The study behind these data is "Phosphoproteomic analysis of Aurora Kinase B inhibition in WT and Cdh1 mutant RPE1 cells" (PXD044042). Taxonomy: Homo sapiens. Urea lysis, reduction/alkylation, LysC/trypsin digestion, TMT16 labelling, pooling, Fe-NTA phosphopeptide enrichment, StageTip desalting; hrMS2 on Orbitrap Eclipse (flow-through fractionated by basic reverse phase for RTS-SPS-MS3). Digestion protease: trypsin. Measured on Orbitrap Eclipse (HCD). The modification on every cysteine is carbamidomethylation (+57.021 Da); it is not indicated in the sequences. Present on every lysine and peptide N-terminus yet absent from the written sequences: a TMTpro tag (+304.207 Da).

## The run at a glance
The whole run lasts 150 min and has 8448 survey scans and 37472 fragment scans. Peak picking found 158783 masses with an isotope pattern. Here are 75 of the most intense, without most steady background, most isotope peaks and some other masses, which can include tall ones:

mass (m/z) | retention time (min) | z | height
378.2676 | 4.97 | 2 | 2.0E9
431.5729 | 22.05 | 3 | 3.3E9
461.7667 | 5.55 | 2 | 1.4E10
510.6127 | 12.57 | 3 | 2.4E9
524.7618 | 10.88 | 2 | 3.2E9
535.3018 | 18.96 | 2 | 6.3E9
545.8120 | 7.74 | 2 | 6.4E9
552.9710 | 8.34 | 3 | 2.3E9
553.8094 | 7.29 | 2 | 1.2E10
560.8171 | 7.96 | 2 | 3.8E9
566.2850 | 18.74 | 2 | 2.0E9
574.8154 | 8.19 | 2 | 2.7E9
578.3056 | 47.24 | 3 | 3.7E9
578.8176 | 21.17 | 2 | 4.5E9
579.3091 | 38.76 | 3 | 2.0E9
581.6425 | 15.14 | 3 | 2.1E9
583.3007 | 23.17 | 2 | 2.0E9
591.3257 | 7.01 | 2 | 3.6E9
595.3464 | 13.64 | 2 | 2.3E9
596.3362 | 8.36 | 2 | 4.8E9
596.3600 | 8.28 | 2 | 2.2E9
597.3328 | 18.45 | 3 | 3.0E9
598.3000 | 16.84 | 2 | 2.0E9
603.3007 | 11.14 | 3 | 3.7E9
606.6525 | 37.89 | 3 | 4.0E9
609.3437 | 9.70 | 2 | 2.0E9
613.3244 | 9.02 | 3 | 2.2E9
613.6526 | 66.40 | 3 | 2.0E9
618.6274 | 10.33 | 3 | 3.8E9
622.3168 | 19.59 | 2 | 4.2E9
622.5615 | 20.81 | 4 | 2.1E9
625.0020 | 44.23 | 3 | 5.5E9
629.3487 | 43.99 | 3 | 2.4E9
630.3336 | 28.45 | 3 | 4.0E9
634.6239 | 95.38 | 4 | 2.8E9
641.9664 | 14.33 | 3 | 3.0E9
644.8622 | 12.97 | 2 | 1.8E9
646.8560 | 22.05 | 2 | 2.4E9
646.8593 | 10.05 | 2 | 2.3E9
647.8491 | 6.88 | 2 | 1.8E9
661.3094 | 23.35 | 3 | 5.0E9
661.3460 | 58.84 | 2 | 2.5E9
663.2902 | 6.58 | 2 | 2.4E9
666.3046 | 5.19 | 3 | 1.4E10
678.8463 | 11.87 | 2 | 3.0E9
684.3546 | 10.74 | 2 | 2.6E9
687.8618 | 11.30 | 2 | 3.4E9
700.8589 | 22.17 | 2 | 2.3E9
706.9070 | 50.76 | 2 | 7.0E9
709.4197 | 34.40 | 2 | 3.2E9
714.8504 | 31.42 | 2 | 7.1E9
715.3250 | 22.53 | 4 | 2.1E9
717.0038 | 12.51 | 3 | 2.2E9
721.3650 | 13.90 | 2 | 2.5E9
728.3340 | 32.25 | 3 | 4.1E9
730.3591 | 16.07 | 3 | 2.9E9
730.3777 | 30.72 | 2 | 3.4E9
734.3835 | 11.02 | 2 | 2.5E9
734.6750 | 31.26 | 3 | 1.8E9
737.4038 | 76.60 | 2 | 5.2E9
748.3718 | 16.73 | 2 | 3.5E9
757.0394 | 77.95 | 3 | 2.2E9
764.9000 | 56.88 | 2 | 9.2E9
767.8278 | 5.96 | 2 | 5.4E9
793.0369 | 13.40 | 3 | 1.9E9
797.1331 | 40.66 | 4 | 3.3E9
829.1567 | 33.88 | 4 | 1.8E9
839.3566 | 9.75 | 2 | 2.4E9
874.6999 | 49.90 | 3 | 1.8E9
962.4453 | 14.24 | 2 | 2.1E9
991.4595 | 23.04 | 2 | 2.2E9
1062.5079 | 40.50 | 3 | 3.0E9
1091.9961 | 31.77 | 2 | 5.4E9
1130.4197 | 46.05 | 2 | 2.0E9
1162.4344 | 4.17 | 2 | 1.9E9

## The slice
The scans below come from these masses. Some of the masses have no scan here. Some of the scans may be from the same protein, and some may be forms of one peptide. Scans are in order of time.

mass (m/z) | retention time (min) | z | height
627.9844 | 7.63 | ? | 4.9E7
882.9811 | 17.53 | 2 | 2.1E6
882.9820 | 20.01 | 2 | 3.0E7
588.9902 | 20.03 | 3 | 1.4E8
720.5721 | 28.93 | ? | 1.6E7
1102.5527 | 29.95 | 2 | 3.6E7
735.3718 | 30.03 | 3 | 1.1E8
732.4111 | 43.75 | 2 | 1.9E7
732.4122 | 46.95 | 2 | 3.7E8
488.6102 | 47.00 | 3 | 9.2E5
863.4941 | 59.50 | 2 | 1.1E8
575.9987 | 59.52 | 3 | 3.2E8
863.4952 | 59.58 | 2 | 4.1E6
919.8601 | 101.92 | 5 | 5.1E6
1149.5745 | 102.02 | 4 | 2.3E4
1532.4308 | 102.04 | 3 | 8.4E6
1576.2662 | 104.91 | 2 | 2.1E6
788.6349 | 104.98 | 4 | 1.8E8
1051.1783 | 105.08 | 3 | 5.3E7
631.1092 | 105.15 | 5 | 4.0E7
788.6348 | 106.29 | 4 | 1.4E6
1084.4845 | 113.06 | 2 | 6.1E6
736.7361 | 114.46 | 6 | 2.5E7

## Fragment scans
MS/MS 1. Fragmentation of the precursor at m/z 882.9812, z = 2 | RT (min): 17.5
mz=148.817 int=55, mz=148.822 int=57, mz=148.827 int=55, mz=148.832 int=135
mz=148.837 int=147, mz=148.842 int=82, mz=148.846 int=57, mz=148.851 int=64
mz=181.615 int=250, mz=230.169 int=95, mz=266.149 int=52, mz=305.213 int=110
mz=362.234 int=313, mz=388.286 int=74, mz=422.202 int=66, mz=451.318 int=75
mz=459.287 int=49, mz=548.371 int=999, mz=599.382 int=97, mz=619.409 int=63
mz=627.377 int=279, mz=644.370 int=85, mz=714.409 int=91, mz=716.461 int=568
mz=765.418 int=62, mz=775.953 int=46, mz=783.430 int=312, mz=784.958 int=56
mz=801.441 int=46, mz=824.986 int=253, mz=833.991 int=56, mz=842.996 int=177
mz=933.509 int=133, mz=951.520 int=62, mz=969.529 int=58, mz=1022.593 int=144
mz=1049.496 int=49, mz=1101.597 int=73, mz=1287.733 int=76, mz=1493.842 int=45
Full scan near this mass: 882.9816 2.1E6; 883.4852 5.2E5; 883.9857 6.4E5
Likeliest peptide: GPPASS(ph)PAPAPK, 0.98
Source protein: Zyxin (ZYX, Q15942)
Fragment annotation:
| m/z | ion |
|---|---|
| 548.371 | y2 |
| 716.461 | y4 |
| 362.234 | b1 |
| 783.430 | b6-H3PO4 |
| 627.377 | b4 |
| 305.213 | cleaved tag |
| 599.382 | a4 |
| 714.409 | b5 |
| 451.318 | y1 |
| 619.409 | y3 |
| 951.520 | b8-H3PO4 |
| 833.991 | precursor-H3PO4++ |
| 266.149 | PPA internal |
| 1049.496 | b8 |
| 459.287 | b2 |

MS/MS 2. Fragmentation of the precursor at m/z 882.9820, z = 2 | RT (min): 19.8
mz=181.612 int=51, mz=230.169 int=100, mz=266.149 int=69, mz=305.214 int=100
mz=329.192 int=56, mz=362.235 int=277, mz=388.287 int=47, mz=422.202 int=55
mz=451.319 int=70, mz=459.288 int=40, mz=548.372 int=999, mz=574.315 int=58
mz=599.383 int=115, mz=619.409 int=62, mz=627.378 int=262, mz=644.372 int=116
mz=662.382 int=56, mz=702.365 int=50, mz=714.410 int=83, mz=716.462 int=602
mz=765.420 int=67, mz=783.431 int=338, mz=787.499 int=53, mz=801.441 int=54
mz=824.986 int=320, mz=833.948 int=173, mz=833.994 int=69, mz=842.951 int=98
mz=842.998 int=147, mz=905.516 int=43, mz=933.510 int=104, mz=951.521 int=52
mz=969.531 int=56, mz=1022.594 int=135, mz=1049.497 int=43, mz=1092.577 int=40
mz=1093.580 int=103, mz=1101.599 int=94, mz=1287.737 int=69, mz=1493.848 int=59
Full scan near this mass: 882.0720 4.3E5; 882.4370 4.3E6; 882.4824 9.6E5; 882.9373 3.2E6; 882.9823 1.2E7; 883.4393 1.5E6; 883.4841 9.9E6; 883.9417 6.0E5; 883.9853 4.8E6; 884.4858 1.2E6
Same precursor as scan 1, but 2 min later. Recurring here: that scan's b2, b4, b5, b8, y1, y2, y3 and y4.
Likeliest peptide: GPPASS(ph)PAPAPK, 0.98
Source protein: Zyxin (ZYX, Q15942)
Fragment annotation:
| m/z | ion |
|---|---|
| 548.372 | y2 |
| 716.462 | y4 |
| 783.431 | b6-H3PO4 |
| 362.235 | b1 |
| 627.378 | b4 |
| 599.383 | a4 |
| 305.214 | cleaved tag |
| 714.410 | b5 |
| 451.319 | y1 |
| 266.149 | PPA internal |
| 833.994 | precursor-H3PO4++ |
| 619.409 | y3 |
| 787.499 | y5 |
| 951.521 | b8-H3PO4 |
| 702.365 | y11++ |
| 1049.497 | b8 |
| 459.288 | b2 |

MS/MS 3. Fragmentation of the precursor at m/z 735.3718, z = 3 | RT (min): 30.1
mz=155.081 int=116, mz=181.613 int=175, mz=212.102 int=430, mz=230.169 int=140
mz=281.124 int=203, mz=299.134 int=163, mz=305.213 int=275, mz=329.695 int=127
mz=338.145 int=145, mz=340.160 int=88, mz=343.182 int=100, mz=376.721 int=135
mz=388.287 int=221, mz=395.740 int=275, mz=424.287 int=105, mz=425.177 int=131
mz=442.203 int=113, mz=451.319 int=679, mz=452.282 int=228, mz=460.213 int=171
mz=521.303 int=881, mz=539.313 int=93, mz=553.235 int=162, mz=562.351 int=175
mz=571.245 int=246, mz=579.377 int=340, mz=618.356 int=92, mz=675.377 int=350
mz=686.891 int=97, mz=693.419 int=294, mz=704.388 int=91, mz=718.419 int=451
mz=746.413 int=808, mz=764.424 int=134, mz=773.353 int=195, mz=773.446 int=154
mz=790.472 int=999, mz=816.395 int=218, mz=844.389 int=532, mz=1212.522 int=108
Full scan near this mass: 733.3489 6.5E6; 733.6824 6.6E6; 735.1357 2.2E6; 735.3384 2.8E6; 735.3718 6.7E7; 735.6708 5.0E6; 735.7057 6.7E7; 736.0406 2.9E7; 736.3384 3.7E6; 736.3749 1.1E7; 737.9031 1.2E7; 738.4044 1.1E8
Likeliest peptide: FS(ph)PGAPGGSGSQPNQK, 0.99
Source protein: Zyxin (ZYX, Q15942)
Fragment annotation:
| m/z | ion |
|---|---|
| 790.472 | y4 |
| 521.303 | b2-H3PO4 |
| 746.413 | b5-H3PO4 |
| 451.319 | y1 |
| 844.389 | b5 |
| 212.102 | PN internal |
| 675.377 | b4-H3PO4 |
| 579.377 | y2 |
| 693.419 | y3 |
| 305.213 | cleaved tag |
| 395.740 | y4++ |
| 452.282 | b1 |
| 816.395 | a5 |
| 773.353 | b4 |
| 562.351 | y2-NH3 |
| 299.134 | PGGS internal |
| 773.446 | y4-NH3 |
| 155.081 | PG internal |
| 424.287 | a1 |
| 618.356 | b3-H3PO4 |
| 340.160 | QPN internal |

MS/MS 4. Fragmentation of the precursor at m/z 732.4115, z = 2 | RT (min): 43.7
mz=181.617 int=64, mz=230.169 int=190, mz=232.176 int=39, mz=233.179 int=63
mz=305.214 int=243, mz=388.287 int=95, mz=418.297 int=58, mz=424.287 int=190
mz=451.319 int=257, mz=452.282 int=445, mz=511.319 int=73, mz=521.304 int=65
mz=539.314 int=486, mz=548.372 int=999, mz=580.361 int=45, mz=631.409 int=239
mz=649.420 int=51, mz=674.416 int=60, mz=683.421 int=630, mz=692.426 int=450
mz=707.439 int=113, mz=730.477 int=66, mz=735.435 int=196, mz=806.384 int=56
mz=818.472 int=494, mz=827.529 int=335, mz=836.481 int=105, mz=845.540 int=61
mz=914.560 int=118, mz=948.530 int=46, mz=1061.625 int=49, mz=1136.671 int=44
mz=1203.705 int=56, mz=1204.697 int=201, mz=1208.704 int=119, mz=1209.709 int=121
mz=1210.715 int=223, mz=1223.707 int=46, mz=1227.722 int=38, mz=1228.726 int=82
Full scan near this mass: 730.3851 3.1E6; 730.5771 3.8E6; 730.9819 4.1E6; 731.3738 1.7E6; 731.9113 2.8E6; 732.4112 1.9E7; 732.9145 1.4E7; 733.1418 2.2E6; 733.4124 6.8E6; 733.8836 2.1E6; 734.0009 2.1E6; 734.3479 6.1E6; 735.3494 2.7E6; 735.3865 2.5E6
Likeliest peptide: FSPVT(ph)PK, 0.99
Source protein: Zyxin (ZYX, Q15942)
Fragment annotation:
| m/z | ion |
|---|---|
| 548.372 | y2 |
| 683.421 | precursor-H3PO4++ |
| 818.472 | b5-H3PO4 |
| 539.314 | b2 |
| 452.282 | b1 |
| 827.529 | y5-H3PO4 |
| 451.319 | y1 |
| 305.214 | cleaved tag |
| 631.409 | y3-H3PO4 |
| 735.435 | b4 |
| 424.287 | a1 |
| 914.560 | y6-H3PO4 |
| 707.439 | a4 |
| 511.319 | a2 |
| 730.477 | y4-H3PO4 |
| 521.304 | b2-H2O |

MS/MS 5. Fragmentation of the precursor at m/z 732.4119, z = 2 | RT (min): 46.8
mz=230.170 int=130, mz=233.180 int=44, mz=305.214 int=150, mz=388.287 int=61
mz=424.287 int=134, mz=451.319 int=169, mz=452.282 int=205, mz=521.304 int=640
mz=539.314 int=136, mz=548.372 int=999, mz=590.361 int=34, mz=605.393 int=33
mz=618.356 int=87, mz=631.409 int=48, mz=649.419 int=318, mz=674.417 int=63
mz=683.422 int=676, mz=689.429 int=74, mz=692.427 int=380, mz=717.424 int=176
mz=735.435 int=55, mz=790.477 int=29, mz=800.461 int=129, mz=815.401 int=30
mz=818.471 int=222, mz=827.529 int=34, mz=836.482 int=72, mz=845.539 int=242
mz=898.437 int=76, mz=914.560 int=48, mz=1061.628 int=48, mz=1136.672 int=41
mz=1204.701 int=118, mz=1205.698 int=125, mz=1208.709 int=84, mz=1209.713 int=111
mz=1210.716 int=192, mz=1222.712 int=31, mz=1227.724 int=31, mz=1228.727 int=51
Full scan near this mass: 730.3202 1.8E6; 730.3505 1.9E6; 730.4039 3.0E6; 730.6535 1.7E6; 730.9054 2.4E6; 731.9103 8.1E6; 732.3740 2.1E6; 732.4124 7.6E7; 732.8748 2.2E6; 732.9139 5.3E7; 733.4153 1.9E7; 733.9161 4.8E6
Same precursor as scan 4, but 3 min later. A modification may sit on another residue here, which would move the fragments between the two sites. The peaks in common include scan 4's b1, y1 and y2.
Likeliest peptide: FS(ph)PVTPK, 0.99
Source protein: Zyxin (ZYX, Q15942)
Fragment annotation:
| m/z | ion |
|---|---|
| 548.372 | y2 |
| 683.422 | precursor-H3PO4++ |
| 521.304 | b2-H3PO4 |
| 649.419 | y3 |
| 845.539 | y5 |
| 818.471 | b5-H3PO4 |
| 452.282 | b1 |
| 717.424 | b4-H3PO4 |
| 451.319 | y1 |
| 305.214 | cleaved tag |
| 424.287 | a1 |
| 618.356 | b3-H3PO4 |
| 898.437 | b5-H2O |
| 631.409 | y3-H2O |
| 914.560 | y6-H3PO4 |
| 827.529 | y5-H2O |
| 815.401 | b4 |

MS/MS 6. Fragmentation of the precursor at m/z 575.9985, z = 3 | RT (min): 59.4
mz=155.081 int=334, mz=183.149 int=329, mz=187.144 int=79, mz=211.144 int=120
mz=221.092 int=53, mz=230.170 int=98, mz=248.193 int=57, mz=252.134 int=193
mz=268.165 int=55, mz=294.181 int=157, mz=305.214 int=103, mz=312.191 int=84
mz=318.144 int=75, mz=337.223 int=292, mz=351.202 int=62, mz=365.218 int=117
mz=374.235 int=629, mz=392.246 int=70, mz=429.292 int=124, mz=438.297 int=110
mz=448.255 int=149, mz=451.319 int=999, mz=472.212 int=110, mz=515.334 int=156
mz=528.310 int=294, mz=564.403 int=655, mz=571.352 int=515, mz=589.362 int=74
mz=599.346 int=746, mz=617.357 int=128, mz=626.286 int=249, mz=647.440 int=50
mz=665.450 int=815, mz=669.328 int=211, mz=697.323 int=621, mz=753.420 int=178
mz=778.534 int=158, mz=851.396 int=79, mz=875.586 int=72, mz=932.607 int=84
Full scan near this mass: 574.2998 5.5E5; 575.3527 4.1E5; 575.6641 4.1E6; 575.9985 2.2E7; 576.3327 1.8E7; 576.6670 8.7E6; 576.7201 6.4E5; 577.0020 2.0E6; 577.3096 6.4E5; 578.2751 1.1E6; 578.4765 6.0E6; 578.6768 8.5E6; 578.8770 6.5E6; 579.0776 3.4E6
Likeliest peptide: S(ph)PGAPGPLTLK, 0.99
Source protein: Zyxin (ZYX, Q15942)
Fragment annotation:
| m/z | ion |
|---|---|
| 451.319 | y1 |
| 665.450 | y3 |
| 599.346 | b4-H3PO4 |
| 564.403 | y2 |
| 697.323 | b4 |
| 155.081 | PG internal |
| 183.149 | PL-CO internal |
| 528.310 | b3-H3PO4 |
| 626.286 | b3 |
| 669.328 | a4 |
| 252.134 | PGP internal |
| 753.420 | b6-H3PO4 |
| 778.534 | y4 |
| 294.181 | PLT-H2O internal |
| 515.334 | y7++ |
| 429.292 | y5-H2O++ |
| 211.144 | PL internal |
| 365.218 | PGPL internal |
| 438.297 | y5++ |
| 472.212 | b1 |
| 305.214 | cleaved tag |
| 312.191 | PLT internal |
| 932.607 | y6 |
| 851.396 | b6 |
| 875.586 | y5 |
| 268.165 | GPL internal |
| 647.440 | y3-H2O |

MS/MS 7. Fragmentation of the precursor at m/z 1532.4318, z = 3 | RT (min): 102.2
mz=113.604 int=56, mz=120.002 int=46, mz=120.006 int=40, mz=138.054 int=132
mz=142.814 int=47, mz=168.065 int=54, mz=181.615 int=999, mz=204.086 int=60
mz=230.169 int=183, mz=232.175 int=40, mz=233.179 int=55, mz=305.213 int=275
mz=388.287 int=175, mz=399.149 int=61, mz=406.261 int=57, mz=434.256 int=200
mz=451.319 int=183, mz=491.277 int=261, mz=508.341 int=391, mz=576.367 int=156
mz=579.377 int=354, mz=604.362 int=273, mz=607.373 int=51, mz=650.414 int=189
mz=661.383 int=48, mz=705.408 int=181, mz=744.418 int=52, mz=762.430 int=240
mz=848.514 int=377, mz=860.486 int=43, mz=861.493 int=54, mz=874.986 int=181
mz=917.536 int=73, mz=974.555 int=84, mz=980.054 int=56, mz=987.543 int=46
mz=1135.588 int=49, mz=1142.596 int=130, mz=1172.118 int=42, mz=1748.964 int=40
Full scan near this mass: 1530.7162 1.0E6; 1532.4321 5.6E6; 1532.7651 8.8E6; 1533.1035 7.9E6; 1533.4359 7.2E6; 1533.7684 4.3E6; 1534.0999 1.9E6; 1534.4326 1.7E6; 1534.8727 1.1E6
Likeliest peptide: EGITGPPADSSKPIGPDDAIDALSSDFTCGS(ph)PTAAGK, 0.90
Source protein: Calpastatin (CAST, P20810)
Fragment annotation:
| m/z | ion |
|---|---|
| 508.341 | y2 |
| 848.514 | y6 |
| 579.377 | y3 |
| 305.213 | cleaved tag |
| 604.362 | b3 |
| 491.277 | b2 |
| 762.430 | b5 |
| 434.256 | b1 |
| 650.414 | y4 |
| 451.319 | y1 |
| 874.986 | b12++ |
| 705.408 | b4 |
| 576.367 | a3 |
| 1142.596 | b9 |
| 974.555 | y8-H3PO4 |
| 917.536 | y7-H3PO4 |
| 399.149 | PDDA internal |
| 406.261 | a1 |
| 980.054 | b14++ |
| 744.418 | b5-H2O |
| 607.373 | SSK internal |
| 1172.118 | b18++ |
| 1748.964 | b12 |

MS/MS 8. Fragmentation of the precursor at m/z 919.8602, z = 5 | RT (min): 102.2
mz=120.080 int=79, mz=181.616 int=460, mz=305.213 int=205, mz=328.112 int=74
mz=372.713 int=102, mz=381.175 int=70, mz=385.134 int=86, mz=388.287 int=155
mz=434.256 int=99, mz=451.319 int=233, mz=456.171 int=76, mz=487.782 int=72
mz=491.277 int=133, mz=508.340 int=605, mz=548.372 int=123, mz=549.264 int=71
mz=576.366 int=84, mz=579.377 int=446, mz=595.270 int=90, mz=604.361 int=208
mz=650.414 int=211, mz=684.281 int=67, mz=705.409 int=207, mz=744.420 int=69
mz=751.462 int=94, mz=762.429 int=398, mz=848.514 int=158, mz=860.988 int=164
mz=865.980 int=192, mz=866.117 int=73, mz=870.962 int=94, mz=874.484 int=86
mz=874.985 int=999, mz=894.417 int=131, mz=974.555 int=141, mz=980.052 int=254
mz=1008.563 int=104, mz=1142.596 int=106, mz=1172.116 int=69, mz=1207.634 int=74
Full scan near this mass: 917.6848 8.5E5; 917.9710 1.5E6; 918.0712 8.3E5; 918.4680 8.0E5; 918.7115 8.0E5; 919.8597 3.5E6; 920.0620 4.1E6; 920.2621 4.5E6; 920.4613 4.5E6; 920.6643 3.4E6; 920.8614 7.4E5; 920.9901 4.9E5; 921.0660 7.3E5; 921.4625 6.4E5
Same neutral mass as scan 7, in a different charge state and at about the same time. Recurring here: scan 7's b12++, b14++, b18++, y1, y2, y3, y4 and y6.
Likeliest peptide: EGITGPPADSSKPIGPDDAIDALSSDFTCGS(ph)PTAAGK, 0.98
Source protein: Calpastatin (CAST, P20810)
Fragment annotation:
| m/z | ion |
|---|---|
| 874.985 | b12++ |
| 508.340 | y2 |
| 579.377 | y3 |
| 762.429 | b5 |
| 980.052 | b14++ |
| 451.319 | y1 |
| 650.414 | y4 |
| 604.361 | b3 |
| 705.409 | b4 |
| 305.213 | cleaved tag |
| 865.980 | b12-H2O++ |
| 848.514 | y6 |
| 974.555 | y8-H3PO4 |
| 491.277 | b2 |
| 1142.596 | b9 |
| 1008.563 | b15++ |
| 434.256 | b1 |
| 751.462 | y5 |
| 595.270 | PIGPDD internal |
| 385.134 | GPDD internal |
| 576.366 | a3 |
| 120.080 | imm(F) |
| 328.112 | PDD internal |
| 1207.634 | b19++ |
| 487.782 | y8-H3PO4++ |
| 381.175 | PPAD internal |
| 1172.116 | b18++ |
| 744.420 | b5-H2O |

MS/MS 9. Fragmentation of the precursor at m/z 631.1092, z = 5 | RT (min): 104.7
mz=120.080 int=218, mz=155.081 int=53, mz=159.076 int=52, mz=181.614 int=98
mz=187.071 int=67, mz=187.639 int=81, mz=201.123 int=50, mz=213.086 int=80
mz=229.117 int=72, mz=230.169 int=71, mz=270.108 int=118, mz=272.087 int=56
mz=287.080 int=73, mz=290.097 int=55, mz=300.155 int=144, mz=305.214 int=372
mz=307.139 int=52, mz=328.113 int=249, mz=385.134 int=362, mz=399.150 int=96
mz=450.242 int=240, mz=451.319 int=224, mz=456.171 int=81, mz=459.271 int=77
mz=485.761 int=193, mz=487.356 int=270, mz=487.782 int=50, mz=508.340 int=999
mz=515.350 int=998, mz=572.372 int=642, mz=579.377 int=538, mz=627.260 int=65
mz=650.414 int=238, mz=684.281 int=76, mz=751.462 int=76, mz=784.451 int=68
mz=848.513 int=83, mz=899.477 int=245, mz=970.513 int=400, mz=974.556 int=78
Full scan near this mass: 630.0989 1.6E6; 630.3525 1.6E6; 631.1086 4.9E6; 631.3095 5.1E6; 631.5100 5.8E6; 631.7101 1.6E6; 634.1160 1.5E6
Compared with scan 8, this peptide measures about 1443.75 Da lighter. Recurring here: scan 8's y1, y2, y3, y4, y5 and y6.
Likeliest peptide: PIGPDDAIDALSSDFTCGS(ph)PTAAGK, 0.95
Source protein: Calpastatin (CAST, P20810)
Fragment annotation:
| m/z | ion |
|---|---|
| 508.340 | y2 |
| 515.350 | b2 |
| 572.372 | b3 |
| 579.377 | y3 |
| 970.513 | b7 |
| 305.214 | cleaved tag |
| 385.134 | GPDD internal |
| 487.356 | a2 |
| 328.113 | PDD internal |
| 899.477 | b6 |
| 650.414 | y4 |
| 451.319 | y1 |
| 120.080 | imm(F) |
| 300.155 | DAI internal |
| 270.108 | GPD internal |
| 399.150 | PDDA internal |
| 848.513 | y6 |
| 213.086 | PD internal |
| 974.556 | y8-H3PO4 |
| 459.271 | y7-H3PO4++ |
| 751.462 | y5 |
| 229.117 | ID internal |
| 784.451 | b5 |
| 187.071 | DA internal |
| 627.260 | PDDAID internal |
| 272.087 | SSD-H2O internal |
| 290.097 | SSD internal |
| 155.081 | GP internal |
| 159.076 | DA-CO internal |
| 201.123 | LS internal |
| 487.782 | y8-H3PO4++ |

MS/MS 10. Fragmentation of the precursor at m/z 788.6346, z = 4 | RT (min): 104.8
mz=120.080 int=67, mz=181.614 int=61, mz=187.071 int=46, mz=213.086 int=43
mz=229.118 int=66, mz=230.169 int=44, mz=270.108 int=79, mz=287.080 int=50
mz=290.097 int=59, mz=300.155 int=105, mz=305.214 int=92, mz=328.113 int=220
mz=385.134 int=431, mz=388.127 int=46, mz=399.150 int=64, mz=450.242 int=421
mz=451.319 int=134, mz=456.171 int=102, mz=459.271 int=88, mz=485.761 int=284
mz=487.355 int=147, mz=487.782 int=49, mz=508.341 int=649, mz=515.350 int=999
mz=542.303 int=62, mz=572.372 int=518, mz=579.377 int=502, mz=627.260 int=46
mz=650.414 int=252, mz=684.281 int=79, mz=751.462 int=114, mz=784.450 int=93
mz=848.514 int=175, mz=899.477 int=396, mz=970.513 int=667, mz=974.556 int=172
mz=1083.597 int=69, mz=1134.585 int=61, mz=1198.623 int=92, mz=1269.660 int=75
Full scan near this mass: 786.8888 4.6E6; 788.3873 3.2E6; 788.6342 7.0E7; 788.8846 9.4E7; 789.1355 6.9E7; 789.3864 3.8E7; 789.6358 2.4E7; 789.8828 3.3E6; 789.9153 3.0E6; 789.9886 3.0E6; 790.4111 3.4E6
Same neutral mass as scan 9, at another charge and at about the same time. Recurring here: scan 9's b6, b7, y1, y2, y3, y4, y5 and y6.
Likeliest peptide: PIGPDDAIDALSSDFTCGS(ph)PTAAGK, 0.99
Source protein: Calpastatin (CAST, P20810)
Fragment annotation:
| m/z | ion |
|---|---|
| 515.350 | b2 |
| 970.513 | b7 |
| 508.341 | y2 |
| 572.372 | b3 |
| 579.377 | y3 |
| 385.134 | GPDD internal |
| 899.477 | b6 |
| 650.414 | y4 |
| 328.113 | PDD internal |
| 848.514 | y6 |
| 974.556 | y8-H3PO4 |
| 487.355 | a2 |
| 451.319 | y1 |
| 751.462 | y5 |
| 300.155 | DAI internal |
| 784.450 | b5 |
| 1198.623 | b9 |
| 305.214 | cleaved tag |
| 459.271 | y7-H3PO4++ |
| 270.108 | GPD internal |
| 1269.660 | b10 |
| 1083.597 | b8 |
| 120.080 | imm(F) |
| 229.118 | ID internal |
| 399.150 | PDDA internal |
| 1134.585 | y9-H3PO4 |
| 290.097 | SSD internal |
| 487.782 | y8-H3PO4++ |
| 627.260 | PDDAID internal |
| 187.071 | DA internal |
| 213.086 | PD internal |

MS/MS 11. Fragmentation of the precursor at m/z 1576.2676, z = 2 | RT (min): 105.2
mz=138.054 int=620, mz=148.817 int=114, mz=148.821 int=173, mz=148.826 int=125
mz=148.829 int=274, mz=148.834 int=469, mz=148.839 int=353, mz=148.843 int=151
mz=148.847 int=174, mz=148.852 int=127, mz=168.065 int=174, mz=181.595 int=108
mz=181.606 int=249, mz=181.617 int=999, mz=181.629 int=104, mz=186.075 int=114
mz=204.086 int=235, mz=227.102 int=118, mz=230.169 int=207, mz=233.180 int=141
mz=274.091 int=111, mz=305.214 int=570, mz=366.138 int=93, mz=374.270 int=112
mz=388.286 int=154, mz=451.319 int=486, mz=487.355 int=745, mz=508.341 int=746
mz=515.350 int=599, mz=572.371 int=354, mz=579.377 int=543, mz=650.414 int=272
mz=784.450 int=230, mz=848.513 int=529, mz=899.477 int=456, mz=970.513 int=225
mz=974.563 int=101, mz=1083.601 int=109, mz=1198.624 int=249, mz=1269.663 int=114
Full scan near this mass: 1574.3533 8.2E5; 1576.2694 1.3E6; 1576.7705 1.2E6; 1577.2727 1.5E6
Same neutral mass as scan 9, in a different charge state and at about the same time. Shared peaks include that scan's b5, b6, b7, y1, y2, y3, y4 and y6.
Likeliest peptide: PIGPDDAIDALSSDFTCGS(ph)PTAAGK, 0.75 or PIGPDDAIDALS(ph)SDFTCGSPTAAGK, 0.10 or PIGPDDAIDALSS(ph)DFTCGSPTAAGK, 0.10
Localization is not certain.
Source protein: Calpastatin (CAST, P20810)
Fragment annotation, taking the likeliest candidate:
| m/z | ion |
|---|---|
| 508.341 | y2 |
| 487.355 | a2 |
| 515.350 | b2 |
| 305.214 | cleaved tag |
| 579.377 | y3 |
| 848.513 | y6 |
| 451.319 | y1 |
| 899.477 | b6 |
| 572.371 | b3 |
| 650.414 | y4 |
| 1198.624 | b9 |
| 784.450 | b5 |
| 970.513 | b7 |
| 1269.663 | b10 |
| 374.270 | a1 |
| 1083.601 | b8 |
| 974.563 | y8-H3PO4 |

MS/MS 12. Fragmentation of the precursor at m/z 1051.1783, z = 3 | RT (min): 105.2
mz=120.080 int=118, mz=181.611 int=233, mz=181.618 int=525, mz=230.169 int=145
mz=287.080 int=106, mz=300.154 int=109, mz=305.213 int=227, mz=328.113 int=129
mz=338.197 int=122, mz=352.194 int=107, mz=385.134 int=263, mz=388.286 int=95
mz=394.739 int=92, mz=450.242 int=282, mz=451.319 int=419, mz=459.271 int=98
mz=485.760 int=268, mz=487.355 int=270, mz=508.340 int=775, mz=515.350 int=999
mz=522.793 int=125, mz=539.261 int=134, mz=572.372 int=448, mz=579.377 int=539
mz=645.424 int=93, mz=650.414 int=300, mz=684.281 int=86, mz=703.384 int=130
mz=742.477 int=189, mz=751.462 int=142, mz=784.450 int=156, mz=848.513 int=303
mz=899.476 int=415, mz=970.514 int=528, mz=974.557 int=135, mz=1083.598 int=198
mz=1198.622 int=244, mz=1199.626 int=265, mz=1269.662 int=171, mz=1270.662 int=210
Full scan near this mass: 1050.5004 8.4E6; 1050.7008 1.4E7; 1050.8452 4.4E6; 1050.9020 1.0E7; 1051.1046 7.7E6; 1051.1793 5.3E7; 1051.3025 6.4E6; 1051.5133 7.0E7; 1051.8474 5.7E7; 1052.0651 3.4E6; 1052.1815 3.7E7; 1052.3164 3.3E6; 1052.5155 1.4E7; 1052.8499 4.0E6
Same neutral mass as scan 9, in a different charge state and at about the same time. Shared peaks include scan 9's b6, b7, y1, y2, y3, y4, y5 and y6.
Likeliest peptide: PIGPDDAIDALSSDFTCGS(ph)PTAAGK, 0.95
Source protein: Calpastatin (CAST, P20810)
Fragment annotation:
| m/z | ion |
|---|---|
| 515.350 | b2 |
| 508.340 | y2 |
| 579.377 | y3 |
| 970.514 | b7 |
| 572.372 | b3 |
| 451.319 | y1 |
| 899.476 | b6 |
| 848.513 | y6 |
| 650.414 | y4 |
| 487.355 | a2 |
| 1199.626 | b9 isotope |
| 385.134 | GPDD internal |
| 1198.622 | b9 |
| 305.213 | cleaved tag |
| 1270.662 | b10 isotope |
| 1083.598 | b8 |
| 1269.662 | b10 |
| 784.450 | b5 |
| 751.462 | y5 |
| 974.557 | y8-H3PO4 |
| 328.113 | PDD internal |
| 120.080 | imm(F) |
| 300.154 | DAI internal |
| 459.271 | y7-H3PO4++ |

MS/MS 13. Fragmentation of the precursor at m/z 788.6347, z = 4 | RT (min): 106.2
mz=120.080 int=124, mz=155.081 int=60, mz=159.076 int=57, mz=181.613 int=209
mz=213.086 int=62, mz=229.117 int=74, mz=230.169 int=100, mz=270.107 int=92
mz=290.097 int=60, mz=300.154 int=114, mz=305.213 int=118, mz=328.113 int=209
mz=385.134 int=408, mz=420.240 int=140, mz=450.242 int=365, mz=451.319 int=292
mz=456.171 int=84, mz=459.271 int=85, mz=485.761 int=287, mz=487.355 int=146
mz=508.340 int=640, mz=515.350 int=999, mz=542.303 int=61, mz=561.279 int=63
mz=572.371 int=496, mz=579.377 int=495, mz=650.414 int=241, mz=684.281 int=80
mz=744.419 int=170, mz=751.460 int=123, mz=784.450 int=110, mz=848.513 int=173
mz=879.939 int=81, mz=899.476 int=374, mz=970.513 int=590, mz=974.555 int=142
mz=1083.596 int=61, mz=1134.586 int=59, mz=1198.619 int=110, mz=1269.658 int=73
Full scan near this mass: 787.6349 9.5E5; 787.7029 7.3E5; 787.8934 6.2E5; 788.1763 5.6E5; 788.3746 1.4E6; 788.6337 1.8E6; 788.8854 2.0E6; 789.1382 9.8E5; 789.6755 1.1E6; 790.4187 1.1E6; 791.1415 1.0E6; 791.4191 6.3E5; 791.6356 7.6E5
The same neutral mass as scan 9, at another charge, but 2 min later. Recurring here: that scan's b6, b7, y1, y2, y3, y4, y5 and y6.
Likeliest peptide: PIGPDDAIDALSSDFTCGS(ph)PTAAGK, 0.98
Source protein: Calpastatin (CAST, P20810)
Fragment annotation:
| m/z | ion |
|---|---|
| 515.350 | b2 |
| 508.340 | y2 |
| 970.513 | b7 |
| 572.371 | b3 |
| 579.377 | y3 |
| 385.134 | GPDD internal |
| 899.476 | b6 |
| 451.319 | y1 |
| 650.414 | y4 |
| 328.113 | PDD internal |
| 848.513 | y6 |
| 487.355 | a2 |
| 974.555 | y8-H3PO4 |
| 120.080 | imm(F) |
| 751.460 | y5 |
| 305.213 | cleaved tag |
| 300.154 | DAI internal |
| 784.450 | b5 |
| 1198.619 | b9 |
| 270.107 | GPD internal |
| 459.271 | y7-H3PO4++ |
| 229.117 | ID internal |
| 1269.658 | b10 |
| 213.086 | PD internal |
| 1083.596 | b8 |
| 290.097 | SSD internal |
| 155.081 | GP internal |
| 1134.586 | y9-H3PO4 |

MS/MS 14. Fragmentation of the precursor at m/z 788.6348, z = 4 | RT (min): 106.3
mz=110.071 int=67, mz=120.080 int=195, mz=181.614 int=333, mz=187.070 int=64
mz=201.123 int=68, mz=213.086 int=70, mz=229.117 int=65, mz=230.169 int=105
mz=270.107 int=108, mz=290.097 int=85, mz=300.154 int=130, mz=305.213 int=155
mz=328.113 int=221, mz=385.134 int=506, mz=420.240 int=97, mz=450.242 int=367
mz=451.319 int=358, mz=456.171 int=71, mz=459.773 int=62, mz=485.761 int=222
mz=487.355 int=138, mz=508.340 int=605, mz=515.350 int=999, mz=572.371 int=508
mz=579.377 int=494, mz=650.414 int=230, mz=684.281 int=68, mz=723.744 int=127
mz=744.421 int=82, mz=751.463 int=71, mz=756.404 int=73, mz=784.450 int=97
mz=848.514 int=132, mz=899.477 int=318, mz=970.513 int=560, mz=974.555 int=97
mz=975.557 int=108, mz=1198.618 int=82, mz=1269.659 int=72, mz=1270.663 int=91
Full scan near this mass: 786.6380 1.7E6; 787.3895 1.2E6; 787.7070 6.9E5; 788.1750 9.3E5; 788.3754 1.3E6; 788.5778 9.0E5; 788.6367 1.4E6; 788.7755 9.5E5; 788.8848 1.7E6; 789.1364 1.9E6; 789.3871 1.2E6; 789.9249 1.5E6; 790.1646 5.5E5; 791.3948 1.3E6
The same precursor as scan 13 and at about the same time. The peaks in common include scan 13's b9, b10, y1, y2, y3, y4, y5 and y6.
Likeliest peptide: PIGPDDAIDALSSDFTCGS(ph)PTAAGK, 0.80 or PIGPDDAIDALS(ph)SDFTCGSPTAAGK, 0.05 or PIGPDDAIDALSS(ph)DFTCGSPTAAGK, 0.05
Localization is not certain.
Source protein: Calpastatin (CAST, P20810)
Fragment annotation, taking the likeliest candidate:
| m/z | ion |
|---|---|
| 515.350 | b2 |
| 508.340 | y2 |
| 970.513 | b7 |
| 572.371 | b3 |
| 385.134 | GPDD internal |
| 579.377 | y3 |
| 451.319 | y1 |
| 899.477 | b6 |
| 650.414 | y4 |
| 328.113 | PDD internal |
| 120.080 | imm(F) |
| 305.213 | cleaved tag |
| 487.355 | a2 |
| 848.514 | y6 |
| 300.154 | DAI internal |
| 975.557 | y8-H3PO4 isotope |
| 270.107 | GPD internal |
| 784.450 | b5 |
| 974.555 | y8-H3PO4 |
| 1270.663 | b10 isotope |
| 290.097 | SSD internal |
| 1198.618 | b9 |
| 1269.659 | b10 |
| 751.463 | y5 |
| 213.086 | PD internal |
| 201.123 | LS internal |
| 229.117 | ID internal |
| 187.070 | DA internal |

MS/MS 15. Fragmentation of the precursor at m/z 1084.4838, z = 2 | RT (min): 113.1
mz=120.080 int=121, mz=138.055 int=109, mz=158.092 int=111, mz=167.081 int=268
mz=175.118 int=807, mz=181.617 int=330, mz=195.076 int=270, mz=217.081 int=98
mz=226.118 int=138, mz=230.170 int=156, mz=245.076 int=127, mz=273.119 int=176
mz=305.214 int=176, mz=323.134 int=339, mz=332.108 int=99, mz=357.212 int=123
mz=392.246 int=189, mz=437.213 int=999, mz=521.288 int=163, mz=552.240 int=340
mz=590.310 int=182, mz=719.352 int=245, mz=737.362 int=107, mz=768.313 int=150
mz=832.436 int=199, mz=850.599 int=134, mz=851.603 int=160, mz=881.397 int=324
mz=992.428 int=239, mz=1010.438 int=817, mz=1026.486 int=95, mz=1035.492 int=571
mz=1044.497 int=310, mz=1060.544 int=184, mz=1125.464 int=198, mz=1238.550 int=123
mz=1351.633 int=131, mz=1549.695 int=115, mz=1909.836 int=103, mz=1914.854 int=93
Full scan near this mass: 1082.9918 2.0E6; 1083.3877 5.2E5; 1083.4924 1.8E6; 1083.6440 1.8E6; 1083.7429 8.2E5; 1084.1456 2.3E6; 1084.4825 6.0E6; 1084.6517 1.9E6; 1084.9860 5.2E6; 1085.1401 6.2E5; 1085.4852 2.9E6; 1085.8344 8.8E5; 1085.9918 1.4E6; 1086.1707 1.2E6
Likeliest peptide: SES(ph)ELIDELSEDFDR, 0.99
Source protein: Calpastatin (CAST, P20810)
Fragment annotation:
| m/z | ion |
|---|---|
| 437.213 | y3 |
| 1010.438 | y8 |
| 175.118 | y1 |
| 1035.492 | precursor-H3PO4++ |
| 552.240 | y4 |
| 881.397 | y7 |
| 719.352 | b4-H3PO4 |
| 992.428 | y8-H2O |
| 832.436 | b5-H3PO4 |
| 1125.464 | y9 |
| 392.246 | b1 |
| 1060.544 | b7-H3PO4 |
| 590.310 | b3-H3PO4 |
| 305.214 | cleaved tag |
| 273.119 | y2-NH3 |
| 521.288 | b2 |
| 768.313 | y6 |
| 1351.633 | y11 |
| 245.076 | DE internal |
| 1238.550 | y10 |
| 120.080 | imm(F) |
| 1549.695 | y13-H3PO4 |
| 158.092 | y1-NH3 |
| 332.108 | SED internal |
| 217.081 | SE internal |

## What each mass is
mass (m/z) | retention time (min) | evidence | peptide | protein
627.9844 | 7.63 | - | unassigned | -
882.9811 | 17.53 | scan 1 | GPPASS(ph)PAPAPK | ZYX
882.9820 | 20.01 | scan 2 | GPPASS(ph)PAPAPK | ZYX
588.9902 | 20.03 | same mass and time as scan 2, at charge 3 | GPPASS(ph)PAPAPK | ZYX
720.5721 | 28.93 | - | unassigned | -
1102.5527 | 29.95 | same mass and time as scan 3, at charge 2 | FS(ph)PGAPGGSGSQPNQK | ZYX
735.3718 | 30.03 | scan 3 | FS(ph)PGAPGGSGSQPNQK | ZYX
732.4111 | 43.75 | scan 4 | FSPVT(ph)PK | ZYX
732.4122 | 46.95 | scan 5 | FS(ph)PVTPK | ZYX
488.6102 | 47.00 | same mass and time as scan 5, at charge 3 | FS(ph)PVTPK | ZYX
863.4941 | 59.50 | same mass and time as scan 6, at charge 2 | S(ph)PGAPGPLTLK | ZYX
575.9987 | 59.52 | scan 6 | S(ph)PGAPGPLTLK | ZYX
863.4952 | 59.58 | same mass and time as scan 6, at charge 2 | S(ph)PGAPGPLTLK | ZYX
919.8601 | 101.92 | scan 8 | EGITGPPADSSKPIGPDDAIDALSSDFTCGS(ph)PTAAGK | CAST
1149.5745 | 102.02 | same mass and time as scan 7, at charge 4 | EGITGPPADSSKPIGPDDAIDALSSDFTCGS(ph)PTAAGK | CAST
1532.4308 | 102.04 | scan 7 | EGITGPPADSSKPIGPDDAIDALSSDFTCGS(ph)PTAAGK | CAST
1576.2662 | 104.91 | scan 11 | PIGPDDAIDALSSDFTCGS(ph)PTAAGK (site uncertain) | CAST
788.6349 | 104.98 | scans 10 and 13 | PIGPDDAIDALSSDFTCGS(ph)PTAAGK | CAST
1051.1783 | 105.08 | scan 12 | PIGPDDAIDALSSDFTCGS(ph)PTAAGK | CAST
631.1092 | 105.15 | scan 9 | PIGPDDAIDALSSDFTCGS(ph)PTAAGK | CAST
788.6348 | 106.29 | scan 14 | PIGPDDAIDALSSDFTCGS(ph)PTAAGK (site uncertain) | CAST
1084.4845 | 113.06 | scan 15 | SES(ph)ELIDELSEDFDR | CAST
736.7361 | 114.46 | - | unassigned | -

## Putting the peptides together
- Scans 1, 2, 3, 4, 5 and 6: 4 peptides of Zyxin (ZYX, Q15942). These scans cover residues 254-272, 280-295 and 344-354 of its 572 residues.
- Scans 7, 8, 9, 10, 11, 12, 13, 14 and 15: 3 peptides of Calpastatin (CAST, P20810). These scans cover residues 213-249 and 364-378 of its 708 residues.